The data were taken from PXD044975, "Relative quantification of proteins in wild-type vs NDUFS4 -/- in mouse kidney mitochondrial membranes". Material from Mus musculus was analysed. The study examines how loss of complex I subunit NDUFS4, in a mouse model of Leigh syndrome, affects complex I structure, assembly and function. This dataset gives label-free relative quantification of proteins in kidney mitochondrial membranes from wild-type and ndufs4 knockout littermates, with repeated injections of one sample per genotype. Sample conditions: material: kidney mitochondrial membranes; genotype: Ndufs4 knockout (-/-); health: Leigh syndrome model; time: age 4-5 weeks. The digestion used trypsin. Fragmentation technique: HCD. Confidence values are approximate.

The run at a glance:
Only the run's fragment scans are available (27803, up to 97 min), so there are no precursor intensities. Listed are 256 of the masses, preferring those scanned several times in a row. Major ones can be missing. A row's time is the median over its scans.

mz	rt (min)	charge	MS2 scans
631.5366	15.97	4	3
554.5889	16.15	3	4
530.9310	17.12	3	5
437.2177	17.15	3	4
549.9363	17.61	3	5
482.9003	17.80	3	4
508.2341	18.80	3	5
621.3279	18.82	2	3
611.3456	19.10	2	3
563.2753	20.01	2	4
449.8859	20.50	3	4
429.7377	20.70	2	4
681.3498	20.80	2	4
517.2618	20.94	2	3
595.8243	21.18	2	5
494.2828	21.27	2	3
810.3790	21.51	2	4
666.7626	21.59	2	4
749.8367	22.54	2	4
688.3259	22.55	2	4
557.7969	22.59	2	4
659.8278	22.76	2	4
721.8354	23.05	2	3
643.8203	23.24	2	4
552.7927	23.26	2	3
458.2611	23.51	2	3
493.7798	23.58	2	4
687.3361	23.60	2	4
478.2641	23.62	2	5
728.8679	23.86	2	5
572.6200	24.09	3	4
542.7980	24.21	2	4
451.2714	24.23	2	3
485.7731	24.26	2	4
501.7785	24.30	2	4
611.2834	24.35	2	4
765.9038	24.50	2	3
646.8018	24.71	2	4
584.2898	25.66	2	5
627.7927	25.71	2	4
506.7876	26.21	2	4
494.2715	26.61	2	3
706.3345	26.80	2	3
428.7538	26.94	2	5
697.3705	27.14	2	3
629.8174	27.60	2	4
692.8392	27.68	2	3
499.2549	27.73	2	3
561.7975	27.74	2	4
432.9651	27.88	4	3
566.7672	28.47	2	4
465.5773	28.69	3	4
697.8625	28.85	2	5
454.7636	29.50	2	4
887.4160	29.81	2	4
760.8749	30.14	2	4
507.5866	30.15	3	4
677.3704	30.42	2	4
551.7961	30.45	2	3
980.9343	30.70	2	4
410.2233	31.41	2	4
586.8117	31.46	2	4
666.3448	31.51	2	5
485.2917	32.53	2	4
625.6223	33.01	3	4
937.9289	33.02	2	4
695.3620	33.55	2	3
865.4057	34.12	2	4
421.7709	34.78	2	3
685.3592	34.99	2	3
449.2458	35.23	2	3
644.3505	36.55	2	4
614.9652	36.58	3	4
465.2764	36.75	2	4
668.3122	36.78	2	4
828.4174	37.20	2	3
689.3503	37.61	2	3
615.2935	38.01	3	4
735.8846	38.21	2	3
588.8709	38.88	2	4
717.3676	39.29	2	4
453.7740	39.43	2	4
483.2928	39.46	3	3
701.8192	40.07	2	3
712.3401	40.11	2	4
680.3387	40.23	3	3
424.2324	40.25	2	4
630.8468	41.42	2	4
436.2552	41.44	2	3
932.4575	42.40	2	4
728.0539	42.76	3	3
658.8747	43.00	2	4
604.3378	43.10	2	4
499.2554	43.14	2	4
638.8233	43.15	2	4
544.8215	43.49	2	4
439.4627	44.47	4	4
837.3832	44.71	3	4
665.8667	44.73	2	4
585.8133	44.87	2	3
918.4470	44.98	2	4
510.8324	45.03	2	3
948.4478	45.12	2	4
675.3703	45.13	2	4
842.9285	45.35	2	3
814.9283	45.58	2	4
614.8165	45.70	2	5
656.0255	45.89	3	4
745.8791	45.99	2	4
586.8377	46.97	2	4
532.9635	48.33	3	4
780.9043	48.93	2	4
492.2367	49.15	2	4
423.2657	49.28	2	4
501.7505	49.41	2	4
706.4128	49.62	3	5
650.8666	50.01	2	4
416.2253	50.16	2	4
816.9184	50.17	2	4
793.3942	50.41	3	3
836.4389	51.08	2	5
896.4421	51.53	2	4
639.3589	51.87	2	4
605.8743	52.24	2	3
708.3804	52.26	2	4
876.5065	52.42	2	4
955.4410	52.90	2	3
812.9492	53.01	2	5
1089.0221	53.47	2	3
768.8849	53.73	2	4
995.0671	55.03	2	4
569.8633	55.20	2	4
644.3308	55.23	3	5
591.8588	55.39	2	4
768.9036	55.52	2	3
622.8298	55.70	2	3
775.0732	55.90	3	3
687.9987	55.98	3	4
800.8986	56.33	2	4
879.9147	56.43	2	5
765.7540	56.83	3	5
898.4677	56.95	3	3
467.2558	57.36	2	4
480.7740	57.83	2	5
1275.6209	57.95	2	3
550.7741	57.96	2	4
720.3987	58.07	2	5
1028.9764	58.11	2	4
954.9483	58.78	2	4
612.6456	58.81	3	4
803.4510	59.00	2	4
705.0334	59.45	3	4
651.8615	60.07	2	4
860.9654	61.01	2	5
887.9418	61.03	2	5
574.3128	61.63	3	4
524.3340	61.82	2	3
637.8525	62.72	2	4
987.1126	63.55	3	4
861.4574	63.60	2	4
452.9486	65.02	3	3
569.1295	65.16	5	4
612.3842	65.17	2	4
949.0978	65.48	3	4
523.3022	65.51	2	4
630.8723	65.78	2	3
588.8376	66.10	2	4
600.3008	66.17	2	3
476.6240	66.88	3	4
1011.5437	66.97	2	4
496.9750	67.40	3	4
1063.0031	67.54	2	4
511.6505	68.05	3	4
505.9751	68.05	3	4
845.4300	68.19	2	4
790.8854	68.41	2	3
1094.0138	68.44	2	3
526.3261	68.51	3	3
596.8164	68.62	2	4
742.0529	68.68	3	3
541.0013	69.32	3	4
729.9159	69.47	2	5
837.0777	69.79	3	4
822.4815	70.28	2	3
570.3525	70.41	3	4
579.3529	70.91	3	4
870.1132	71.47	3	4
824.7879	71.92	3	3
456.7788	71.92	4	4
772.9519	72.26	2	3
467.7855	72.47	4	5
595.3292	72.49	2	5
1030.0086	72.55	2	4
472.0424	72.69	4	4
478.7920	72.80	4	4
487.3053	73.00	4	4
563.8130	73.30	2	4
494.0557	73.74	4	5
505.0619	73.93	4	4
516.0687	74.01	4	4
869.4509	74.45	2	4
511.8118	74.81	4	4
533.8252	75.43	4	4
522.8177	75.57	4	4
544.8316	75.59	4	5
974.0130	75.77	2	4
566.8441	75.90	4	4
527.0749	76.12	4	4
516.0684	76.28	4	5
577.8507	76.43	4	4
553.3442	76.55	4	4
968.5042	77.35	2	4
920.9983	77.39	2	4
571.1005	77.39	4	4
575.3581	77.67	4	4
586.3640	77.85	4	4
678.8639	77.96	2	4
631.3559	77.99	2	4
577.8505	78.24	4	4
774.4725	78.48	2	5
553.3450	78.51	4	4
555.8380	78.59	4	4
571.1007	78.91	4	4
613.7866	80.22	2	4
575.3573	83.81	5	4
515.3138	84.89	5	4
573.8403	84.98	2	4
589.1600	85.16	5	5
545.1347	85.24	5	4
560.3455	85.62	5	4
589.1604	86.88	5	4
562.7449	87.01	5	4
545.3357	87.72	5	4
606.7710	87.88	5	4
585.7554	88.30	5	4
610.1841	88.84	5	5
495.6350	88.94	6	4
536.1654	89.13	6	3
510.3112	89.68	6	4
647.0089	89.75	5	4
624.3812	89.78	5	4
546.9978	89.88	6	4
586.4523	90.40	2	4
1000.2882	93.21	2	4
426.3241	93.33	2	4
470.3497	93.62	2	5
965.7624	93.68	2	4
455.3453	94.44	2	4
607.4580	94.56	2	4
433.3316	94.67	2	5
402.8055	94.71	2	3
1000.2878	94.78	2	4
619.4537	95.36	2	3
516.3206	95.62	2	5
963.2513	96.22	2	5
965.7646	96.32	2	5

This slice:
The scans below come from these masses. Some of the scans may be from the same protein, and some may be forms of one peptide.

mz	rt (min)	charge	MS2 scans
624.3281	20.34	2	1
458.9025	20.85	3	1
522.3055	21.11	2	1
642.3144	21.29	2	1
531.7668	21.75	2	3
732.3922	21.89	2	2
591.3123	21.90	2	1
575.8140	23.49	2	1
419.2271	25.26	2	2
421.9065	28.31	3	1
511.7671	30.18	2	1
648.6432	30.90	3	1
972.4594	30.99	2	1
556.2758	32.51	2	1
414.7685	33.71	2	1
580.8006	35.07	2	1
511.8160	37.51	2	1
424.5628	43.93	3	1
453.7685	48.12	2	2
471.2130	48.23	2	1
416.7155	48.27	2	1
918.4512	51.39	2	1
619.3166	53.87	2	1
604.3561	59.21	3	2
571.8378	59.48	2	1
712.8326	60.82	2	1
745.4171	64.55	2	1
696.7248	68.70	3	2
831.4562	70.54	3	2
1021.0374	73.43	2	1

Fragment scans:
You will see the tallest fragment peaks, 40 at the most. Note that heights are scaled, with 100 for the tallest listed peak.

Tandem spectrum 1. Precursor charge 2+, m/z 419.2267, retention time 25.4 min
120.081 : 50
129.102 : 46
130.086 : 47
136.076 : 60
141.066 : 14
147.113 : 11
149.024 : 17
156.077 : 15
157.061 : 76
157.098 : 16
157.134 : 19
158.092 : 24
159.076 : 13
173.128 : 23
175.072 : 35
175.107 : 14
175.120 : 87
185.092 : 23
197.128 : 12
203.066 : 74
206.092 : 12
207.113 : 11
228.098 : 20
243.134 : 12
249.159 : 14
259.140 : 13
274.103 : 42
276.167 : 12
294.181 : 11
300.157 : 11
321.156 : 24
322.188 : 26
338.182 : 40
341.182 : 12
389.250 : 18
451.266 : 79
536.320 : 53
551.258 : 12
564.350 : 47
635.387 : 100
Top candidate: SDALLYR
Confidence: very strong, 99%
Source protein: Cytochrome c oxidase subunit 7A2, mitochondrial (Cox7a2, P48771)
Fragment ions: y5 at 635.387, y1 at 175.120, y3 at 451.266, b2 at 203.066, Imm-Y at 136.076, y4 at 564.350, b3 at 274.103, y2 at 338.182, a2 at 175.072, y2-NH3 at 321.156, y1-NH3 at 158.092, internal-DAL at 300.157

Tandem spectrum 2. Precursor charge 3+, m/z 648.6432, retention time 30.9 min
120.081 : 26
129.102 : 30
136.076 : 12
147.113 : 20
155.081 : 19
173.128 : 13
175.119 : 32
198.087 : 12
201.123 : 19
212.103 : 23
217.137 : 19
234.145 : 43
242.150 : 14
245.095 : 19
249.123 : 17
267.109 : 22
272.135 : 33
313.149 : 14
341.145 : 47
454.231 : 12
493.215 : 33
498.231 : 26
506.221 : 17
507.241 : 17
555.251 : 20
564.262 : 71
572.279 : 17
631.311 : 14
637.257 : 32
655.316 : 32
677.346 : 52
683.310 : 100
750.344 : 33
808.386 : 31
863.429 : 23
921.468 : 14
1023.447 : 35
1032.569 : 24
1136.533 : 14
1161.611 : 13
Top candidate: RDPEGQPGGELMLGGTDSK
Confidence: very strong, 99%
Source protein: Cathepsin D (Ctsd, P18242)
Fragment ions: b6 at 683.310, y6 at 564.262, y7 at 677.346, internal-PGGE at 341.145, y2 at 234.145, b10 at 1023.447, b2 at 272.135, a6 at 655.316, y8 at 808.386, y1-H2O at 129.102, b4 at 498.231, internal-PGG at 212.103, b5 at 555.251, y1 at 147.113, internal-PG at 155.081, y5 at 507.241, y13++ at 631.311, y9 at 921.468, b11 at 1136.533, internal-PGGEL at 454.231

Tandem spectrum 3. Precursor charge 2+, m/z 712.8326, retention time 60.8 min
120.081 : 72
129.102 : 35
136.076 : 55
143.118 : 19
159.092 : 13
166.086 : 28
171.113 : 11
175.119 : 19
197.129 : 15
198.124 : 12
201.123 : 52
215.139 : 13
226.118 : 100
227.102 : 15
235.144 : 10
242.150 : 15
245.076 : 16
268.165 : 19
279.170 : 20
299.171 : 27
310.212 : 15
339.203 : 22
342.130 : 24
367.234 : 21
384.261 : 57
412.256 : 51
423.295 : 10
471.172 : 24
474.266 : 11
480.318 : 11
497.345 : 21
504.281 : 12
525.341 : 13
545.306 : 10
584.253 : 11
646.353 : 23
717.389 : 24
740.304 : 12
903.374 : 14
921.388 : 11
Top candidate: SPEDELSYPQLF
Confidence: moderate, 75%
Other contenders: none of these, very weak, 25%
Source protein: Mitochondrial carnitine/acylcarnitine carrier protein (Slc25a20, Q9Z2Z6), if the peptide is right
Fragment ions: Imm-F at 120.081, Imm-Y at 136.076, y1 at 166.086, internal-PED at 342.130, internal-PEDE at 471.172, internal-PQL at 339.203, y2 at 279.170, b8-H2O at 903.374, y4 at 504.281, b7-H2O at 740.304, b8 at 921.388, internal-PEDEL at 584.253

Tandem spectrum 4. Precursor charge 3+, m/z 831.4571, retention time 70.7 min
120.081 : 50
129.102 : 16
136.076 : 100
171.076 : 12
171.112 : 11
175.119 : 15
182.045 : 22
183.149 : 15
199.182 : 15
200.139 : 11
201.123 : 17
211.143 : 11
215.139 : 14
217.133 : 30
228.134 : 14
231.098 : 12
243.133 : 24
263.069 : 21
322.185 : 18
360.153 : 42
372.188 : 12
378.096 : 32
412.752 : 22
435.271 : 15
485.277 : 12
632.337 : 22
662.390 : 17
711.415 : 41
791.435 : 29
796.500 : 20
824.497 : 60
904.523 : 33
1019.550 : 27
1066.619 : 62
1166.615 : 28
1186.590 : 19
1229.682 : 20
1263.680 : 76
Top candidate: VRVPTTGIIEYPFDLENIIFR
Confidence: very strong, 99%
Source protein: Guanine nucleotide-binding protein subunit alpha-11 (Gna11, P21278) (or a close relative)
Fragment ions: Imm-Y at 136.076, y10 at 1263.680, b10 at 1066.619, b8 at 824.497, b2-NH3++ at 120.081, internal-PFD at 360.153, b7 at 711.415, y7 at 904.523, y6 at 791.435, y9 at 1166.615, y8 at 1019.550, internal-IE at 243.133, b8++ at 412.752, y10++ at 632.337, a8 at 796.500, b11 at 1229.682, y2 at 322.185, y5 at 662.390, y3 at 435.271, y1 at 175.119, internal-NI at 228.134, internal-IE-CO at 215.139, internal-NI-CO at 200.139, internal-GI at 171.112

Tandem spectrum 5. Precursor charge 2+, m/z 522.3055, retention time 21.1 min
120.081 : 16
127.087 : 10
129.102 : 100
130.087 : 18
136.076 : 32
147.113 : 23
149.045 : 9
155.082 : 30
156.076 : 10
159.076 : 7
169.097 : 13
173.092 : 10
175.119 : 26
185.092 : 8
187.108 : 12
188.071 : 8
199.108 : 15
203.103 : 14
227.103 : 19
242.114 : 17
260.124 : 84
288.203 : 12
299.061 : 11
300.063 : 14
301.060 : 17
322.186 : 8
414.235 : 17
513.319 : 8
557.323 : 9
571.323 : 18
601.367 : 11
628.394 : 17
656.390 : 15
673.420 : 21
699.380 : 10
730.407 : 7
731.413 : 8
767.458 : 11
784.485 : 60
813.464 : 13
Top candidate: RGLVMVKPGS
Confidence: moderate, 70%
Other contenders: none of these, very weak, 30%
Source protein: Elongation factor Tu, mitochondrial (Tufm, Q8BFR5), if the peptide is right
Fragment ions: y3 at 260.124, b7 at 784.485, y3-H2O at 242.114, a6 at 628.394, b6 at 656.390, y8-NH3 at 813.464, b7-NH3 at 767.458, y7-H2O at 699.380, b5 at 557.323

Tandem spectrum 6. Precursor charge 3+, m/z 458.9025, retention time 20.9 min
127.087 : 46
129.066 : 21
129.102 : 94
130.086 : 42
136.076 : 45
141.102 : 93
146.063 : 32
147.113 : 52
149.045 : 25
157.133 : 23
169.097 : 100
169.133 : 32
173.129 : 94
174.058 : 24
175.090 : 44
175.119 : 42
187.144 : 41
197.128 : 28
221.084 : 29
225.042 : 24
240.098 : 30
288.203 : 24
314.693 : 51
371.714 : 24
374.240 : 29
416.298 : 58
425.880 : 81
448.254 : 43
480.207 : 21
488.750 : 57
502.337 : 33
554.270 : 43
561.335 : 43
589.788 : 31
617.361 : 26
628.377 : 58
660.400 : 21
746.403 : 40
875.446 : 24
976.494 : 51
Top candidate: VPAMTEEDKNIK
Confidence: very strong, 99%
Source protein: Elongation factor Tu, mitochondrial (Tufm, Q8BFR5)
Fragment ions: y1-H2O at 129.102, y11+++ at 425.880, y8++ at 488.750, y1 at 147.113, y8 at 976.494, y9++ at 554.270, y1-NH3 at 130.086, y6 at 746.403, y4 at 502.337, a2 at 169.133, y10++ at 589.788, y3 at 374.240, b2 at 197.128, y5 at 617.361, y7 at 875.446

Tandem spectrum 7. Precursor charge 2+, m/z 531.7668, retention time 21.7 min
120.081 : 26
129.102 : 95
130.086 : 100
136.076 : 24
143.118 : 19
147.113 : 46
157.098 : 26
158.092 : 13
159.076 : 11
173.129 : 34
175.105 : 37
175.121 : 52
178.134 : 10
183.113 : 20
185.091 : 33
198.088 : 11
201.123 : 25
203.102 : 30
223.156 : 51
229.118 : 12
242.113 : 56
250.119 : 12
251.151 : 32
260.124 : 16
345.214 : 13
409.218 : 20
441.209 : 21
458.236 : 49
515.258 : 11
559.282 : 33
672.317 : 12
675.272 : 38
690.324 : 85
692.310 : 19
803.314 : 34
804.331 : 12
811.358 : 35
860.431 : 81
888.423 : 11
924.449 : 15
Top candidate: TTGIMTPGER
Confidence: very strong, 99%
Source protein: Mitochondrial carnitine/acylcarnitine carrier protein (Slc25a20, Q9Z2Z6)
Fragment ions: y6 at 690.324, y8 at 860.431, b3-H2O at 242.113, y1 at 175.121, y4 at 458.236, a2 at 175.105, b2-H2O at 185.091, y5 at 559.282, b2 at 203.102, y4-NH3 at 441.209, b3 at 260.124, y1-NH3 at 158.092, y6-H2O at 672.317, b9 at 888.423, internal-TG at 159.076

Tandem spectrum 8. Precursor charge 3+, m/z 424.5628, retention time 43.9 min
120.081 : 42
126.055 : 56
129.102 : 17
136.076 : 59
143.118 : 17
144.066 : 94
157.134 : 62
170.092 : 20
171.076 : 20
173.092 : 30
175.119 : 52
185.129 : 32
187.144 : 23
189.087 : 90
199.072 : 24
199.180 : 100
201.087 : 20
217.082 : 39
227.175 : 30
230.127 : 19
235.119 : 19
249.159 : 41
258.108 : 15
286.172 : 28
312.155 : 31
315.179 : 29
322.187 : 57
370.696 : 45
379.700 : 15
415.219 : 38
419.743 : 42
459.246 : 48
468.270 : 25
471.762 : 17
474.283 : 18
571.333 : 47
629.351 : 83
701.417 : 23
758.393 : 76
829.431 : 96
Top candidate: DTILAEGLHFR
Confidence: very strong, 99%
Source protein: Prohibitin-2 (Phb2, O35129)
Fragment ions: internal-IL-CO at 199.180, y7 at 829.431, a2 at 189.087, y5 at 629.351, y6 at 758.393, internal-LA-CO at 157.134, y2 at 322.187, y1 at 175.119, y3 at 459.246, y6-H2O++ at 370.696, Imm-F at 120.081, b2 at 217.082, y7++ at 415.219, internal-LA at 185.129, b3-H2O at 312.155, internal-IL at 227.175, internal-AE-CO at 173.092, y5++ at 315.179, b2-H2O at 199.072, internal-AE at 201.087, y3++ at 230.127, y8++ at 471.762, internal-AEG at 258.108, y6++ at 379.700

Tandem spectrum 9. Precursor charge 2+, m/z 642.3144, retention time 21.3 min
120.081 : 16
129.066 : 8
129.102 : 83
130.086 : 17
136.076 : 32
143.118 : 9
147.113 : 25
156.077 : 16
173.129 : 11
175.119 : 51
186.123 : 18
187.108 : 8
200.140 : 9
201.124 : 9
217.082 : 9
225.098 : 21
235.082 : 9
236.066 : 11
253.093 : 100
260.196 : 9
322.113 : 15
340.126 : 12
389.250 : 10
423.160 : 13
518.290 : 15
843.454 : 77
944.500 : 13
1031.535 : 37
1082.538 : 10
Top candidate: DHSTPVEETLR
Confidence: very strong, 99%
Source protein: Aflatoxin B1 aldehyde reductase member 2 (Akr7a2, Q8CG76)
Fragment ions: b2 at 253.093, y7 at 843.454, y1 at 175.119, y9 at 1031.535, a2 at 225.098, b3-H2O at 322.113, y4 at 518.290, b4-H2O at 423.160, y8 at 944.500, b3 at 340.126, y3 at 389.250, b2-H2O at 235.082

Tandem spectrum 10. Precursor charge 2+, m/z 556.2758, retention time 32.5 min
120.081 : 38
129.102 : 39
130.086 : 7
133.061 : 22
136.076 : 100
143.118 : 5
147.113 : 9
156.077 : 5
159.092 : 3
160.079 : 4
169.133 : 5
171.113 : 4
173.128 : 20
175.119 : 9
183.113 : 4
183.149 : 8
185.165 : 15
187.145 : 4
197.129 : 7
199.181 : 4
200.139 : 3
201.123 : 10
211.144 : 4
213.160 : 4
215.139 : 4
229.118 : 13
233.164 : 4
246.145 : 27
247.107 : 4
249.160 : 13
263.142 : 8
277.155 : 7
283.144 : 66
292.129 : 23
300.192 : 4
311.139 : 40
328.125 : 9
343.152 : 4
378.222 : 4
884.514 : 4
Top candidate: no reliable match

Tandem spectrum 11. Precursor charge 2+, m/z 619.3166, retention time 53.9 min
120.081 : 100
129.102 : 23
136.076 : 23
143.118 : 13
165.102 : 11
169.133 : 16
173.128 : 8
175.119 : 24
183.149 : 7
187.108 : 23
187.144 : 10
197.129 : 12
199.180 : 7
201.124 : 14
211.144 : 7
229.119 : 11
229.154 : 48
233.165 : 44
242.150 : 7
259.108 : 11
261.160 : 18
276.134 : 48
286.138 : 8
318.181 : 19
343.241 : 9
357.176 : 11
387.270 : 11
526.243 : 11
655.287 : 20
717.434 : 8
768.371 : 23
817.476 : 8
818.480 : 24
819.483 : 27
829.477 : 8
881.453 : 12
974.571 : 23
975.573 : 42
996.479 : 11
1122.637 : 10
Top candidate: AGLDLLEMYGR
Confidence: very strong, 99%
Source protein: Enoyl-CoA delta isomerase 1, mitochondrial (Eci1, P42125)
Fragment ions: y1 at 175.119, Imm-Y at 136.076, y6 at 768.371, y5 at 655.287, y7 at 881.453, b4 at 357.176, y4 at 526.243, y8 at 996.479, b3 at 242.150

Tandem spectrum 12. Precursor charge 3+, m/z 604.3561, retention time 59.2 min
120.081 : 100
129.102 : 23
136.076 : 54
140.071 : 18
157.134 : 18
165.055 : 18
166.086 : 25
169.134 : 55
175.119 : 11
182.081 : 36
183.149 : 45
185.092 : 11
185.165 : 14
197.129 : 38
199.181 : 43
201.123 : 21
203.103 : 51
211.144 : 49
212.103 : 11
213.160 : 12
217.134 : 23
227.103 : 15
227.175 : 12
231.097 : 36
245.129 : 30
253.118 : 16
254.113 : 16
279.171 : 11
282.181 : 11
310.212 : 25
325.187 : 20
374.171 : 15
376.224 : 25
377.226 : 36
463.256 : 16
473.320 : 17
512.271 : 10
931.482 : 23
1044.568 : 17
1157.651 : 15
Top candidate: no reliable match

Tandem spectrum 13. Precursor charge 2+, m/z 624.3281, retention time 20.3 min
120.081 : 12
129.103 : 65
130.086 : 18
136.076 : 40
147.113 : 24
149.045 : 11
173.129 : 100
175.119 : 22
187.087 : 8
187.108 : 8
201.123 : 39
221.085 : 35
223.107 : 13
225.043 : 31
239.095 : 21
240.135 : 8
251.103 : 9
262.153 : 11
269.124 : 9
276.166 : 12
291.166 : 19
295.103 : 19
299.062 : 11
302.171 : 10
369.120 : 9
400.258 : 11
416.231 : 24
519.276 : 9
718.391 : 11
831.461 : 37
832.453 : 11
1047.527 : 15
Top candidate: SLTDPSKLDSGK
Confidence: very strong, 99%
Source protein: Heat shock protein HSP 90-beta (Hsp90ab1, P11499) (or a close relative)
Fragment ions: a2 at 173.129, y1-H2O at 129.103, b2 at 201.123, y8 at 831.461, y8++ at 416.231, y1 at 147.113, y3 at 291.166, y1-NH3 at 130.086, y10 at 1047.527, b3 at 302.171, y5 at 519.276, y2-NH3 at 187.108

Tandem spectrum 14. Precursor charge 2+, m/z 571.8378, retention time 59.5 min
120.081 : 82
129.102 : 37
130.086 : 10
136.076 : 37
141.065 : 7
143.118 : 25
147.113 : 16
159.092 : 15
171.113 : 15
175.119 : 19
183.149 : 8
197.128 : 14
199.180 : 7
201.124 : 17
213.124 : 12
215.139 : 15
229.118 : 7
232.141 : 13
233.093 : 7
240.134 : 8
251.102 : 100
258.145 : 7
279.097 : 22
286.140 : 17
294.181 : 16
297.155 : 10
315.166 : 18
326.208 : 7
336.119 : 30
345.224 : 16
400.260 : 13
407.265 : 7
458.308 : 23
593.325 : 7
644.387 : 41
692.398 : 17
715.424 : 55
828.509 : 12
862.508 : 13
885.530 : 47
Top candidate: SGLGLAWIIGR
Confidence: very strong, 99%
Source protein: Glutathione S-transferase 3, mitochondrial (Mgst3, Q9CPU4)
Fragment ions: y6 at 715.424, y8 at 885.530, y5 at 644.387, y4 at 458.308, y1 at 175.119, b4 at 315.166, y3 at 345.224, Imm-W at 159.092, y2 at 232.141, y7 at 828.509, b4-H2O at 297.155, b3-H2O at 240.134, b3 at 258.145

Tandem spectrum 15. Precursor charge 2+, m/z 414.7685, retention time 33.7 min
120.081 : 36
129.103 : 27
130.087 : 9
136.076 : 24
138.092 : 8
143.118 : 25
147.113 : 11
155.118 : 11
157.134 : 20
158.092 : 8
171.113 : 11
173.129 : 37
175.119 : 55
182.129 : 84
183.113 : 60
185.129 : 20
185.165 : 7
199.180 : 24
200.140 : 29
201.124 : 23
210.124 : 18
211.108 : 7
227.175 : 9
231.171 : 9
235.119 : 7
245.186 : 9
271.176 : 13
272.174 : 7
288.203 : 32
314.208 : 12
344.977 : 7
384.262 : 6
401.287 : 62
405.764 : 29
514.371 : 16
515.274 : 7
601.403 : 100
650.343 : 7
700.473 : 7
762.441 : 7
Top candidate: QVSLLIR
Confidence: very strong, 99%
Source protein: Prohibitin-2 (Phb2, O35129) (or a close relative)
Fragment ions: y5 at 601.403, y3 at 401.287, internal-SL-H2O at 183.113, y1 at 175.119, internal-SL-CO at 173.129, y2 at 288.203, prec-H2O++ at 405.764, a2 at 200.140, internal-LL-CO at 199.180, internal-SL at 201.124, b2-H2O at 210.124, y4 at 514.371, y2-NH3 at 271.176, internal-SLL at 314.208, internal-LL at 227.175, y1-NH3 at 158.092, y6 at 700.473, b2-NH3 at 211.108, y3-NH3 at 384.262

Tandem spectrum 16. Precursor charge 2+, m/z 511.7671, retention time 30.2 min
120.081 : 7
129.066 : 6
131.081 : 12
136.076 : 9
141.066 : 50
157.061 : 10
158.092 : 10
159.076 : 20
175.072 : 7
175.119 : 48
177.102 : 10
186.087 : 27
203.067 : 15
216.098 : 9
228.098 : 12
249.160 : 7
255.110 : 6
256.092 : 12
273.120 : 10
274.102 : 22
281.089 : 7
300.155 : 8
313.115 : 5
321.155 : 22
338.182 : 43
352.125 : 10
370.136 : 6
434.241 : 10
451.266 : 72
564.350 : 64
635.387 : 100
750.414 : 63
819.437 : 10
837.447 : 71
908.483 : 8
Against scan 1, the neutral mass is about 185.08 Da heavier. Recurring here: scan 1's y1, y2, y3, y4 and y5.
Top candidate: GGASDALLYR
Confidence: very strong, 99%
Source protein: Cytochrome c oxidase subunit 7A2, mitochondrial (Cox7a2, P48771)
Fragment ions: y5 at 635.387, y3 at 451.266, y7 at 837.447, y4 at 564.350, y6 at 750.414, internal-AS-H2O at 141.066, y1 at 175.119, y2 at 338.182, b3 at 186.087, y2-NH3 at 321.155, internal-ASD at 274.102, internal-AS at 159.076, internal-SD at 203.067, internal-ASD-H2O at 256.092, internal-AS-CO at 131.081, b4 at 273.120, y7-H2O at 819.437, a3 at 158.092, y3-NH3 at 434.241, Imm-Y at 136.076, internal-GAS at 216.098, internal-DAL at 300.155, y8 at 908.483, internal-SD-CO at 175.072, b4-H2O at 255.110, internal-GA at 129.066, b5-H2O at 370.136

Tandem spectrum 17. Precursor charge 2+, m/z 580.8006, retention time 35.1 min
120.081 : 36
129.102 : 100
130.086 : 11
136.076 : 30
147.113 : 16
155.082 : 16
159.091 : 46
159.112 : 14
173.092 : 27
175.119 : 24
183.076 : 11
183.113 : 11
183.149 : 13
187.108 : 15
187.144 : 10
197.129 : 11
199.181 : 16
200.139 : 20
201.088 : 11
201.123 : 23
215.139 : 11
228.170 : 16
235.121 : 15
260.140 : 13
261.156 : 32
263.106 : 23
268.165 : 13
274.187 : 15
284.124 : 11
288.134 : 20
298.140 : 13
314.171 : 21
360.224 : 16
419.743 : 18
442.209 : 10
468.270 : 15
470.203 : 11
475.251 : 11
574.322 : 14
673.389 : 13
Top candidate: EATWVVDVKN
Confidence: very strong, 99%
Source protein: Sterol carrier protein 2 (Scp2, P32020)
Fragment ions: Imm-W at 159.091, y2 at 261.156, a2 at 173.092, internal-VVD at 314.171, y3 at 360.224, y5 at 574.322, y6 at 673.389, b4-H2O at 470.203, b2-H2O at 183.076, b3-H2O at 284.124, b2 at 201.088, y4 at 475.251

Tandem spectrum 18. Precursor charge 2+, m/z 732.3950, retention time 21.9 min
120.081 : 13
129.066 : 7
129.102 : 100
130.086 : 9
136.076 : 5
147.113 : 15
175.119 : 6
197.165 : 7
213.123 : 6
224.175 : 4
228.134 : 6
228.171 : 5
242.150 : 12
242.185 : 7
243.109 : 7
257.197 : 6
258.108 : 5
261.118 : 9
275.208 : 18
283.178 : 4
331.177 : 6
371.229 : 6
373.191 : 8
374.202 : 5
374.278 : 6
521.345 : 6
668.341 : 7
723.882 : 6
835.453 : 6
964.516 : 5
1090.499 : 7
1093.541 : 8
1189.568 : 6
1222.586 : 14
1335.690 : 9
Top candidate: KLEEEGEQFVKK
Confidence: strong, 90%
Source protein: Sterol carrier protein 2 (Scp2, P32020)
Fragment ions: y1-H2O at 129.102, y2 at 275.208, y1 at 147.113, y10 at 1222.586, Imm-F at 120.081, y1-NH3 at 130.086, y11 at 1335.690, y9 at 1093.541, y11++ at 668.341, b9 at 1090.499, b2 at 242.185, b10 at 1189.568, prec-NH3++ at 723.882, y7 at 835.453, y4 at 521.345, b3 at 371.229, y3 at 374.278, y2-H2O at 257.197, y8 at 964.516, internal-VK at 228.171, internal-EQ at 258.108, b2-H2O at 224.175

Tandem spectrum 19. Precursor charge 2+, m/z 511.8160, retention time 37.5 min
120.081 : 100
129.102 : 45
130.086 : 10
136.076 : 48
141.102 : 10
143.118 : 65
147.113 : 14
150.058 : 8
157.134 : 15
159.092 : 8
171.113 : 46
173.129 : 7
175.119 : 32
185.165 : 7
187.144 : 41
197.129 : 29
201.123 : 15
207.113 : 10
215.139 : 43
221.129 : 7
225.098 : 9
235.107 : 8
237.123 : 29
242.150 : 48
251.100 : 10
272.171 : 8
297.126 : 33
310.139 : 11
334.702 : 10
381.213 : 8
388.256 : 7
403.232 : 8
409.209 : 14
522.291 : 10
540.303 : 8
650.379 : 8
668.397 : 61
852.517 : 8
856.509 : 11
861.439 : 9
Top candidate: AVAIPPDVLK
Confidence: moderate, 65%
Other contenders: none of these, very weak, 35%
Source protein: Mitochondrial carnitine/acylcarnitine carrier protein (Slc25a20, Q9Z2Z6), if the peptide is right
Fragment ions: a2 at 143.118, y6 at 668.397, b3 at 242.150, b2 at 171.113, y1-H2O at 129.102, y1 at 147.113, internal-PPDV at 409.209, internal-PPD at 310.139, y6++ at 334.702, y1-NH3 at 130.086, internal-PPDVL at 522.291, y8 at 852.517

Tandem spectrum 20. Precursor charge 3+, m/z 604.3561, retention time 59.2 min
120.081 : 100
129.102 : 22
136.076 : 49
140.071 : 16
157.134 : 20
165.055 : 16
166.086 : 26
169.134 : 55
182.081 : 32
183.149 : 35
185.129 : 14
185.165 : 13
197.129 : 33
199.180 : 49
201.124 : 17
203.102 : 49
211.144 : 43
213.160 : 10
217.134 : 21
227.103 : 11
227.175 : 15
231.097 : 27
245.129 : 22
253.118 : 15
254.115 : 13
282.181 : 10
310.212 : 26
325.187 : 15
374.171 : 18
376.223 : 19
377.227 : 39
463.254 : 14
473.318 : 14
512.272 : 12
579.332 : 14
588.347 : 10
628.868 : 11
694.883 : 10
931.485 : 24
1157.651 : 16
Top candidate: IIPVLSDILQESVKEK
Confidence: weak, 55%
Other contenders: none of these, weak, 45%
Source protein: V-type proton ATPase subunit H (Atp6v1h, Q8BVE3), if the peptide is right
Fragment ions: a2 at 199.180, y1-H2O at 129.102, b2 at 227.175, y12++ at 694.883

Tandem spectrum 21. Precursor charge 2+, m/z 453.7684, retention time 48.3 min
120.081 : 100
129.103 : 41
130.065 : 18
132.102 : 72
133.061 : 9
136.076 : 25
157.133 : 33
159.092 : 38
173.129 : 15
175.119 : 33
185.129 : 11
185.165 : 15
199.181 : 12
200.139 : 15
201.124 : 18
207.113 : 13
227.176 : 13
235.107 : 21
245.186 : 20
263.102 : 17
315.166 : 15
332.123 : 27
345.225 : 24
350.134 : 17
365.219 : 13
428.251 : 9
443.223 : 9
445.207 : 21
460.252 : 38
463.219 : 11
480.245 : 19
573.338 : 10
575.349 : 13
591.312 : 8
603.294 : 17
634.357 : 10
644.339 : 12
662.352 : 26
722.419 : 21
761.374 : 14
Top candidate: AKDFSLIL
Confidence: strong, 95%
Source protein: Prohibitin-2 (Phb2, O35129)
Fragment ions: Imm-F at 120.081, y1 at 132.102, internal-DFS-H2O at 332.123, b6 at 662.352, b4-NH3 at 445.207, y2 at 245.186, internal-DFS at 350.134, b2 at 200.139, b3 at 315.166, y2-H2O at 227.176, b6-H2O at 644.339, internal-DFSL at 463.219, a6 at 634.357

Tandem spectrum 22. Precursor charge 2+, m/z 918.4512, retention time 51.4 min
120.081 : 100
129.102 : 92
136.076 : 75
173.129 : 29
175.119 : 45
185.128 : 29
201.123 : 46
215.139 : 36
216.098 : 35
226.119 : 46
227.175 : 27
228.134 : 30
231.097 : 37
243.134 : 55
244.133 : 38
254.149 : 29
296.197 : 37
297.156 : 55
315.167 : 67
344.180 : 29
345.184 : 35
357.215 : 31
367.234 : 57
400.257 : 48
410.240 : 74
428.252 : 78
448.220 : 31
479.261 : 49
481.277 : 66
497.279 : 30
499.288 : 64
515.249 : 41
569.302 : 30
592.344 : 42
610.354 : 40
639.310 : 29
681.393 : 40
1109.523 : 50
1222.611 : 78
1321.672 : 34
Top candidate: TADNLVLNLQDESFTR
Confidence: moderate, 75%
Other contenders: none of these, very weak, 25%
Source protein: Prohibitin-2 (Phb2, O35129), if the peptide is right
Fragment ions: Imm-F at 120.081, y10 at 1222.611, y9 at 1109.523, y1 at 175.119, b5 at 515.249, y11 at 1321.672, y5 at 639.310

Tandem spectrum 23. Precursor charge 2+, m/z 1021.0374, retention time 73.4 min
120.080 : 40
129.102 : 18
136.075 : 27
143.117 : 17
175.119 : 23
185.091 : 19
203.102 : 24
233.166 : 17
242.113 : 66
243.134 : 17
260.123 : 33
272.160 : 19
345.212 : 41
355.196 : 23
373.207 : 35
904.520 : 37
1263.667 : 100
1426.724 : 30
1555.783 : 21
Against scan 4, the neutral mass is about 451.29 Da lighter. Recurring here: scan 4's y1, y7 and y10. Shifted by that mass: that scan's b7 to 260.123 (b3 here), b8 to 373.207 (b4 here).
Top candidate: TTGIIEYPFDLENIIFR
Confidence: very strong, 99%
Source protein: Guanine nucleotide-binding protein subunit alpha-11 (Gna11, P21278) (or a close relative)
Fragment ions: y10 at 1263.667, b3-H2O at 242.113, a4 at 345.212, Imm-F at 120.080, y7 at 904.520, b4 at 373.207, b3 at 260.123, y11 at 1426.724, Imm-Y at 136.075, b2 at 203.102, y1 at 175.119, b4-H2O at 355.196, y12 at 1555.783, b2-H2O at 185.091, internal-TGI at 272.160, internal-IE at 243.134

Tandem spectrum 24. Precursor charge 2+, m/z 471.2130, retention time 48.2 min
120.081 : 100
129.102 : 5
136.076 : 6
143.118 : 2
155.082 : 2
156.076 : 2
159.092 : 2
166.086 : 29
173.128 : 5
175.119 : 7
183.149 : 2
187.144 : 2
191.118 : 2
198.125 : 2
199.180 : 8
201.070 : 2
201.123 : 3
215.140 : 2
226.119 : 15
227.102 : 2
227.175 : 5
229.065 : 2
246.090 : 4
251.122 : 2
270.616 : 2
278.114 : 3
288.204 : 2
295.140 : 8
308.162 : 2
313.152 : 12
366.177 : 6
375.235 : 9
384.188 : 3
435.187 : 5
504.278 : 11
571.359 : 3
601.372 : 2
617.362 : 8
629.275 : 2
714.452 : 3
Top candidate: MNPQSAFF
Confidence: strong, 95%
Source protein: Sterol carrier protein 2 (Scp2, P32020)
Fragment ions: Imm-F at 120.081, y1 at 166.086, internal-PQ at 226.119, y2 at 313.152, b2 at 246.090, y3 at 384.188, internal-PQ-CO at 198.125, b6 at 629.275, b2-NH3 at 229.065

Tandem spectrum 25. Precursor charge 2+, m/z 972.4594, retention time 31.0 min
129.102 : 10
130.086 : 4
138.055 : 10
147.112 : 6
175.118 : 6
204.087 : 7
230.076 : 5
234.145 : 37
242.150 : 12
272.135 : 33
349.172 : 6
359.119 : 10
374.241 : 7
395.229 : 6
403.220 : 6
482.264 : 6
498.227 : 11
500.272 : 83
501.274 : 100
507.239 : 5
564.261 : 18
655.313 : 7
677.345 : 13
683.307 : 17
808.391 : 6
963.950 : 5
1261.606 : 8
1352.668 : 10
Same neutral mass as scan 2, at another charge and at about the same time. The peaks in common include scan 2's b4, b6, y1, y2, y5, y6, y7 and y8.
Top candidate: RDPEGQPGGELMLGGTDSK
Confidence: very strong, 99%
Source protein: Cathepsin D (Ctsd, P18242)
Fragment ions: y2 at 234.145, b2 at 272.135, y6 at 564.261, b6 at 683.307, y7 at 677.345, b4 at 498.227, y1-H2O at 129.102, y13 at 1261.606, a6 at 655.313, y3 at 349.172, y8 at 808.391, y1 at 147.112, prec-NH3++ at 963.950, y5 at 507.239, y1-NH3 at 130.086

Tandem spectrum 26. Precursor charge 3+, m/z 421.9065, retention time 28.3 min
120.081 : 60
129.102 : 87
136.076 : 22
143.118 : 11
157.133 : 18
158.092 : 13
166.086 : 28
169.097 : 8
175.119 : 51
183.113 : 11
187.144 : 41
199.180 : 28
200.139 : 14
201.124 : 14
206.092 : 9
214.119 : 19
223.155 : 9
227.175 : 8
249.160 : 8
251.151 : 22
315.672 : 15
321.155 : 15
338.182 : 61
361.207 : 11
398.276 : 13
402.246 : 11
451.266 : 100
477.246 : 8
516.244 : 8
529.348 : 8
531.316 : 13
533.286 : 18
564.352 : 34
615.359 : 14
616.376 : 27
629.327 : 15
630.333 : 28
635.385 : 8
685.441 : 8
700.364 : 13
Against scan 16, the neutral mass is about 241.18 Da heavier. Shared peaks include that scan's y1, y2, y3, y4 and y5.
Top candidate: LKGGASDALLYR
Confidence: strong, 90%
Source protein: Cytochrome c oxidase subunit 7A2, mitochondrial (Cox7a2, P48771)
Fragment ions: y3 at 451.266, y2 at 338.182, y1 at 175.119, y4 at 564.352, Imm-Y at 136.076, y2-NH3 at 321.155, b7 at 629.327, b8 at 700.364, y1-NH3 at 158.092, y5 at 635.385

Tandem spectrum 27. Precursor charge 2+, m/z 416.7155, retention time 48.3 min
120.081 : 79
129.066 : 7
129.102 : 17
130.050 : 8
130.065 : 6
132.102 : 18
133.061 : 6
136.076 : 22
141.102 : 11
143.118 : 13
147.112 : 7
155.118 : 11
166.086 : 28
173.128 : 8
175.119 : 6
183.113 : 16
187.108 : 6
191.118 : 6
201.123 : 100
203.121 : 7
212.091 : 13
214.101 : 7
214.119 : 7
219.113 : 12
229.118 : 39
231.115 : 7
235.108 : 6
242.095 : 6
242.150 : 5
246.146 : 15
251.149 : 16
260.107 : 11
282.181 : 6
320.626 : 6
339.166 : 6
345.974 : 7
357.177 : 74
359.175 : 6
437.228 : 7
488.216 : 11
Top candidate: DLQMVNI
Confidence: strong, 95%
Source protein: Prohibitin-2 (Phb2, O35129)
Fragment ions: a2 at 201.123, b3 at 357.177, b2 at 229.118, y1 at 132.102, y2 at 246.146, b4 at 488.216, internal-QM at 260.107, internal-MV at 231.115, internal-VN at 214.119, internal-MV-CO at 203.121, b3-H2O at 339.166, internal-QMV at 359.175, internal-LQ at 242.150

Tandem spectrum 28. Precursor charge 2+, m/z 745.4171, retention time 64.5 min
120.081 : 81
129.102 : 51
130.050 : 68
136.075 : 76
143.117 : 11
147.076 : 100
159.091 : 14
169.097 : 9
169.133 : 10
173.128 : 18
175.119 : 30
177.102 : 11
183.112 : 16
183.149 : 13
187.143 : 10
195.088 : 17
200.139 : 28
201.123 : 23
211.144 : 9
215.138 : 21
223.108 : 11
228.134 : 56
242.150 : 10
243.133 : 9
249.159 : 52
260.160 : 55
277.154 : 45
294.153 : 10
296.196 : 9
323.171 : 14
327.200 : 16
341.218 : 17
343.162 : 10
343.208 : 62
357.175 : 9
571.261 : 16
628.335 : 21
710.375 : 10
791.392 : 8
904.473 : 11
Top candidate: IYLTADNLVLNLQ
Confidence: strong, 90%
Source protein: Prohibitin-2 (Phb2, O35129)
Fragment ions: y1 at 147.076, Imm-Y at 136.075, y1-NH3 at 130.050, internal-NL at 228.134, y2 at 260.160, a2 at 249.159, b2 at 277.154, internal-NL-CO at 200.139, internal-LT at 215.138, internal-LNL at 341.218, internal-NLV at 327.200, b8 at 904.473, y2-H2O at 242.150, internal-DNL at 343.162, internal-LT-CO at 187.143, y2-NH3 at 243.133, y3-NH3 at 357.175, b7 at 791.392

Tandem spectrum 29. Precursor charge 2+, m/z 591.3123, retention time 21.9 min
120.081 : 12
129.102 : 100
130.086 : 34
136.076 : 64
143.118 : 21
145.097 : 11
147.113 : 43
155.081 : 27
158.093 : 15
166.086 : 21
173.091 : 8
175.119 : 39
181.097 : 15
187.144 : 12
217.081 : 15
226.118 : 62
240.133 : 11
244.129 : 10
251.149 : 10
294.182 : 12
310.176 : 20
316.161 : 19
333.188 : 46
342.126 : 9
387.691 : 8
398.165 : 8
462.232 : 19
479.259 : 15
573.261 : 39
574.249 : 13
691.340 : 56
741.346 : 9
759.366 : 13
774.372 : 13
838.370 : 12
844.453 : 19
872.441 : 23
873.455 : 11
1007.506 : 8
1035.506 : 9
Top candidate: REEGVTSLYK
Confidence: moderate, 75%
Other contenders: none of these, very weak, 25%
Source protein: Mitochondrial carnitine/acylcarnitine carrier protein (Slc25a20, Q9Z2Z6), if the peptide is right
Fragment ions: y1-H2O at 129.102, Imm-Y at 136.076, y1 at 147.113, y1-NH3 at 130.086, b8 at 872.441, y2 at 310.176, a8 at 844.453, b7 at 759.366, b7-H2O at 741.346, b9 at 1035.506, b3-NH3 at 398.165, y9-H2O at 1007.506

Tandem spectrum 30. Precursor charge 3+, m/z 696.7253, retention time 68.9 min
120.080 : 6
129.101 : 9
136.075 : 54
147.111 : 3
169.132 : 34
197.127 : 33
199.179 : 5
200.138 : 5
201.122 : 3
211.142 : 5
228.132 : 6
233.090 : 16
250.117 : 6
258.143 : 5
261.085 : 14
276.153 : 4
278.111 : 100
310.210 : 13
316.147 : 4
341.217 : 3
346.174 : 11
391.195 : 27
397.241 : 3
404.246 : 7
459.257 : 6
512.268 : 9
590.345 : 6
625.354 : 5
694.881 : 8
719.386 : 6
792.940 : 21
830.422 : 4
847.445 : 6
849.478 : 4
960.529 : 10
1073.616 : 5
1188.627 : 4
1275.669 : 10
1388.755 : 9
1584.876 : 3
Top candidate: YNIIPVLSDILQESVKEK
Confidence: very strong, 99%
Source protein: V-type proton ATPase subunit H (Atp6v1h, Q8BVE3)
Fragment ions: b2 at 278.111, Imm-Y at 136.075, internal-PV-CO at 169.132, internal-PV at 197.127, b3 at 391.195, y14++ at 792.940, b2-NH3 at 261.085, internal-IPV at 310.210, y11 at 1275.669, y8 at 960.529, internal-PVLSD at 512.268, y12 at 1388.755, y1-H2O at 129.101, y12++ at 694.881, y3 at 404.246, y6 at 719.386, y5 at 590.345, y7 at 847.445, a2 at 250.117, internal-NI at 228.132, internal-NI-CO at 200.138, y9 at 1073.616, internal-IP at 211.142, internal-PVLSDI at 625.354, y2-H2O at 258.143, y2 at 276.153, y10 at 1188.627, internal-LSD at 316.147, y7-NH3 at 830.422, y15++ at 849.478, y1 at 147.111, y14 at 1584.876, internal-LS at 201.122, internal-NII at 341.217, internal-PVLS at 397.241

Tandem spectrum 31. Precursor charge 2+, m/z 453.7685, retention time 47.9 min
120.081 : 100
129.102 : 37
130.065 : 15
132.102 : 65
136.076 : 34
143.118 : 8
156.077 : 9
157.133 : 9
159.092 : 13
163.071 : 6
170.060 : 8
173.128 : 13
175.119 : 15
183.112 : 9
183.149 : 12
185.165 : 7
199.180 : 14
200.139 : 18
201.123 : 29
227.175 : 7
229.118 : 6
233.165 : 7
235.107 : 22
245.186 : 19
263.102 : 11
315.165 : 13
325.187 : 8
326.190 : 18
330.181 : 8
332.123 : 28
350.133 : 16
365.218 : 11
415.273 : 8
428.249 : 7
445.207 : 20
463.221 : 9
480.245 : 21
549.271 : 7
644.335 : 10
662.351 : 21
The same precursor as scan 21 and at about the same time. The peaks in common include that scan's b2, b3, b6, y1 and y2.
Top candidate: AKDFSLIL
Confidence: very strong, 98%
Source protein: Prohibitin-2 (Phb2, O35129)
Fragment ions: Imm-F at 120.081, y1 at 132.102, internal-SL at 201.123, internal-DFS-H2O at 332.123, internal-FS at 235.107, b6 at 662.351, b4-NH3 at 445.207, y2 at 245.186, b2 at 200.139, internal-DFS at 350.133, b3 at 315.165, internal-SL-CO at 173.128, internal-DF at 263.102, b6-H2O at 644.335, internal-DFSL at 463.221, b2-NH3 at 183.112, y2-H2O at 227.175, b5 at 549.271

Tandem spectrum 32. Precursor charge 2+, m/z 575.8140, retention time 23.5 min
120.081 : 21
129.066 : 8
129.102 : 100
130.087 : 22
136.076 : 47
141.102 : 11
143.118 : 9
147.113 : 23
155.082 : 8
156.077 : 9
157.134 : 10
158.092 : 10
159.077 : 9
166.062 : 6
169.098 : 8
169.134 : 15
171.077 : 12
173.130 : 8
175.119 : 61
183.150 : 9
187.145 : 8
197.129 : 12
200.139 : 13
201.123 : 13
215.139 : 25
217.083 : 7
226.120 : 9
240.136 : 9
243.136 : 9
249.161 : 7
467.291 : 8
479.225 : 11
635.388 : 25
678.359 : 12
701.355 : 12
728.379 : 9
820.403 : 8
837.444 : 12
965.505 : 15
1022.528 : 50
Against scan 16, the neutral mass is about 128.09 Da heavier. Recurring here: that scan's y1, y5 and y7.
Top candidate: KGGASDALLYR
Confidence: very strong, 99%
Source protein: Cytochrome c oxidase subunit 7A2, mitochondrial (Cox7a2, P48771)
Fragment ions: y1 at 175.119, y10 at 1022.528, Imm-Y at 136.076, y5 at 635.388, y9 at 965.505, y7 at 837.444, y1-NH3 at 158.092, b3-NH3 at 226.120, b2-NH3 at 169.098

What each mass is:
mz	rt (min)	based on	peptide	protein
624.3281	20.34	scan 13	SLTDPSKLDSGK	Hsp90ab1 (or a close relative)
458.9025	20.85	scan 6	VPAMTEEDKNIK	Tufm
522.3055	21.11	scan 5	RGLVMVKPGS (uncertain)	Tufm, if the peptide is right
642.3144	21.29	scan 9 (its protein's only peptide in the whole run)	DHSTPVEETLR	Akr7a2 (rests on one peptide)
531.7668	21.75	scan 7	TTGIMTPGER	Slc25a20
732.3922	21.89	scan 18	KLEEEGEQFVKK	Scp2
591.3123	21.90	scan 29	REEGVTSLYK (uncertain)	Slc25a20, if the peptide is right
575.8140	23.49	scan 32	KGGASDALLYR	Cox7a2
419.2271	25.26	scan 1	SDALLYR	Cox7a2
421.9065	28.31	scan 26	LKGGASDALLYR	Cox7a2
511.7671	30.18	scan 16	GGASDALLYR	Cox7a2
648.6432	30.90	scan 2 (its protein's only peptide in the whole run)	RDPEGQPGGELMLGGTDSK	Ctsd (rests on one peptide)
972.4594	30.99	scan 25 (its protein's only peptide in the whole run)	RDPEGQPGGELMLGGTDSK	Ctsd (rests on one peptide)
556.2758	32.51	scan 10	unknown	-
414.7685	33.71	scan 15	QVSLLIR	Phb2 (or a close relative)
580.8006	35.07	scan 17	EATWVVDVKN	Scp2
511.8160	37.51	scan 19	AVAIPPDVLK (uncertain)	Slc25a20, if the peptide is right
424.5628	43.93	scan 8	DTILAEGLHFR	Phb2
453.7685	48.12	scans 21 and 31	AKDFSLIL	Phb2
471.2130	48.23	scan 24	MNPQSAFF	Scp2
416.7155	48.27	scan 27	DLQMVNI	Phb2
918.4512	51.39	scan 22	TADNLVLNLQDESFTR (uncertain)	Phb2, if the peptide is right
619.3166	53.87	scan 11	AGLDLLEMYGR	Eci1
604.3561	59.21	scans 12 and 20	IIPVLSDILQESVKEK (uncertain)	Atp6v1h, if the peptide is right
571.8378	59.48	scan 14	SGLGLAWIIGR	Mgst3
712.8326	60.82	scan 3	SPEDELSYPQLF (uncertain)	Slc25a20, if the peptide is right
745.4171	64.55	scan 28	IYLTADNLVLNLQ	Phb2
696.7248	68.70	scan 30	YNIIPVLSDILQESVKEK	Atp6v1h
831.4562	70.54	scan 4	VRVPTTGIIEYPFDLENIIFR	Gna11 (or a close relative)
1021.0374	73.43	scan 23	TTGIIEYPFDLENIIFR	Gna11 (or a close relative)

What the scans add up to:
- Scans 1, 16, 26 and 32: 4 peptides of Cytochrome c oxidase subunit 7A2, mitochondrial (Cox7a2, P48771). These scans cover residues 45-56 of its 83 residues.
- Scans 4 and 23: 2 peptides of Guanine nucleotide-binding protein subunit alpha-11 (Gna11, P21278). These scans cover residues 182-202 of its 359 residues. Each could also come from a close relative.
- Scans 8, 15, 21, 27, 28 and 31: 5 peptides of Prohibitin-2 (Phb2, O35129). These scans cover residues 61-71, 98-104, 159-165, 172-179 and 271-283 of its 299 residues. 1 of the peptides could also come from a close relative. Scan 22 may belong here too.
- Scans 17, 18 and 24: 3 peptides of Sterol carrier protein 2 (Scp2, P32020). These scans cover residues 443-454, 471-480 and 512-519 of its 547 residues.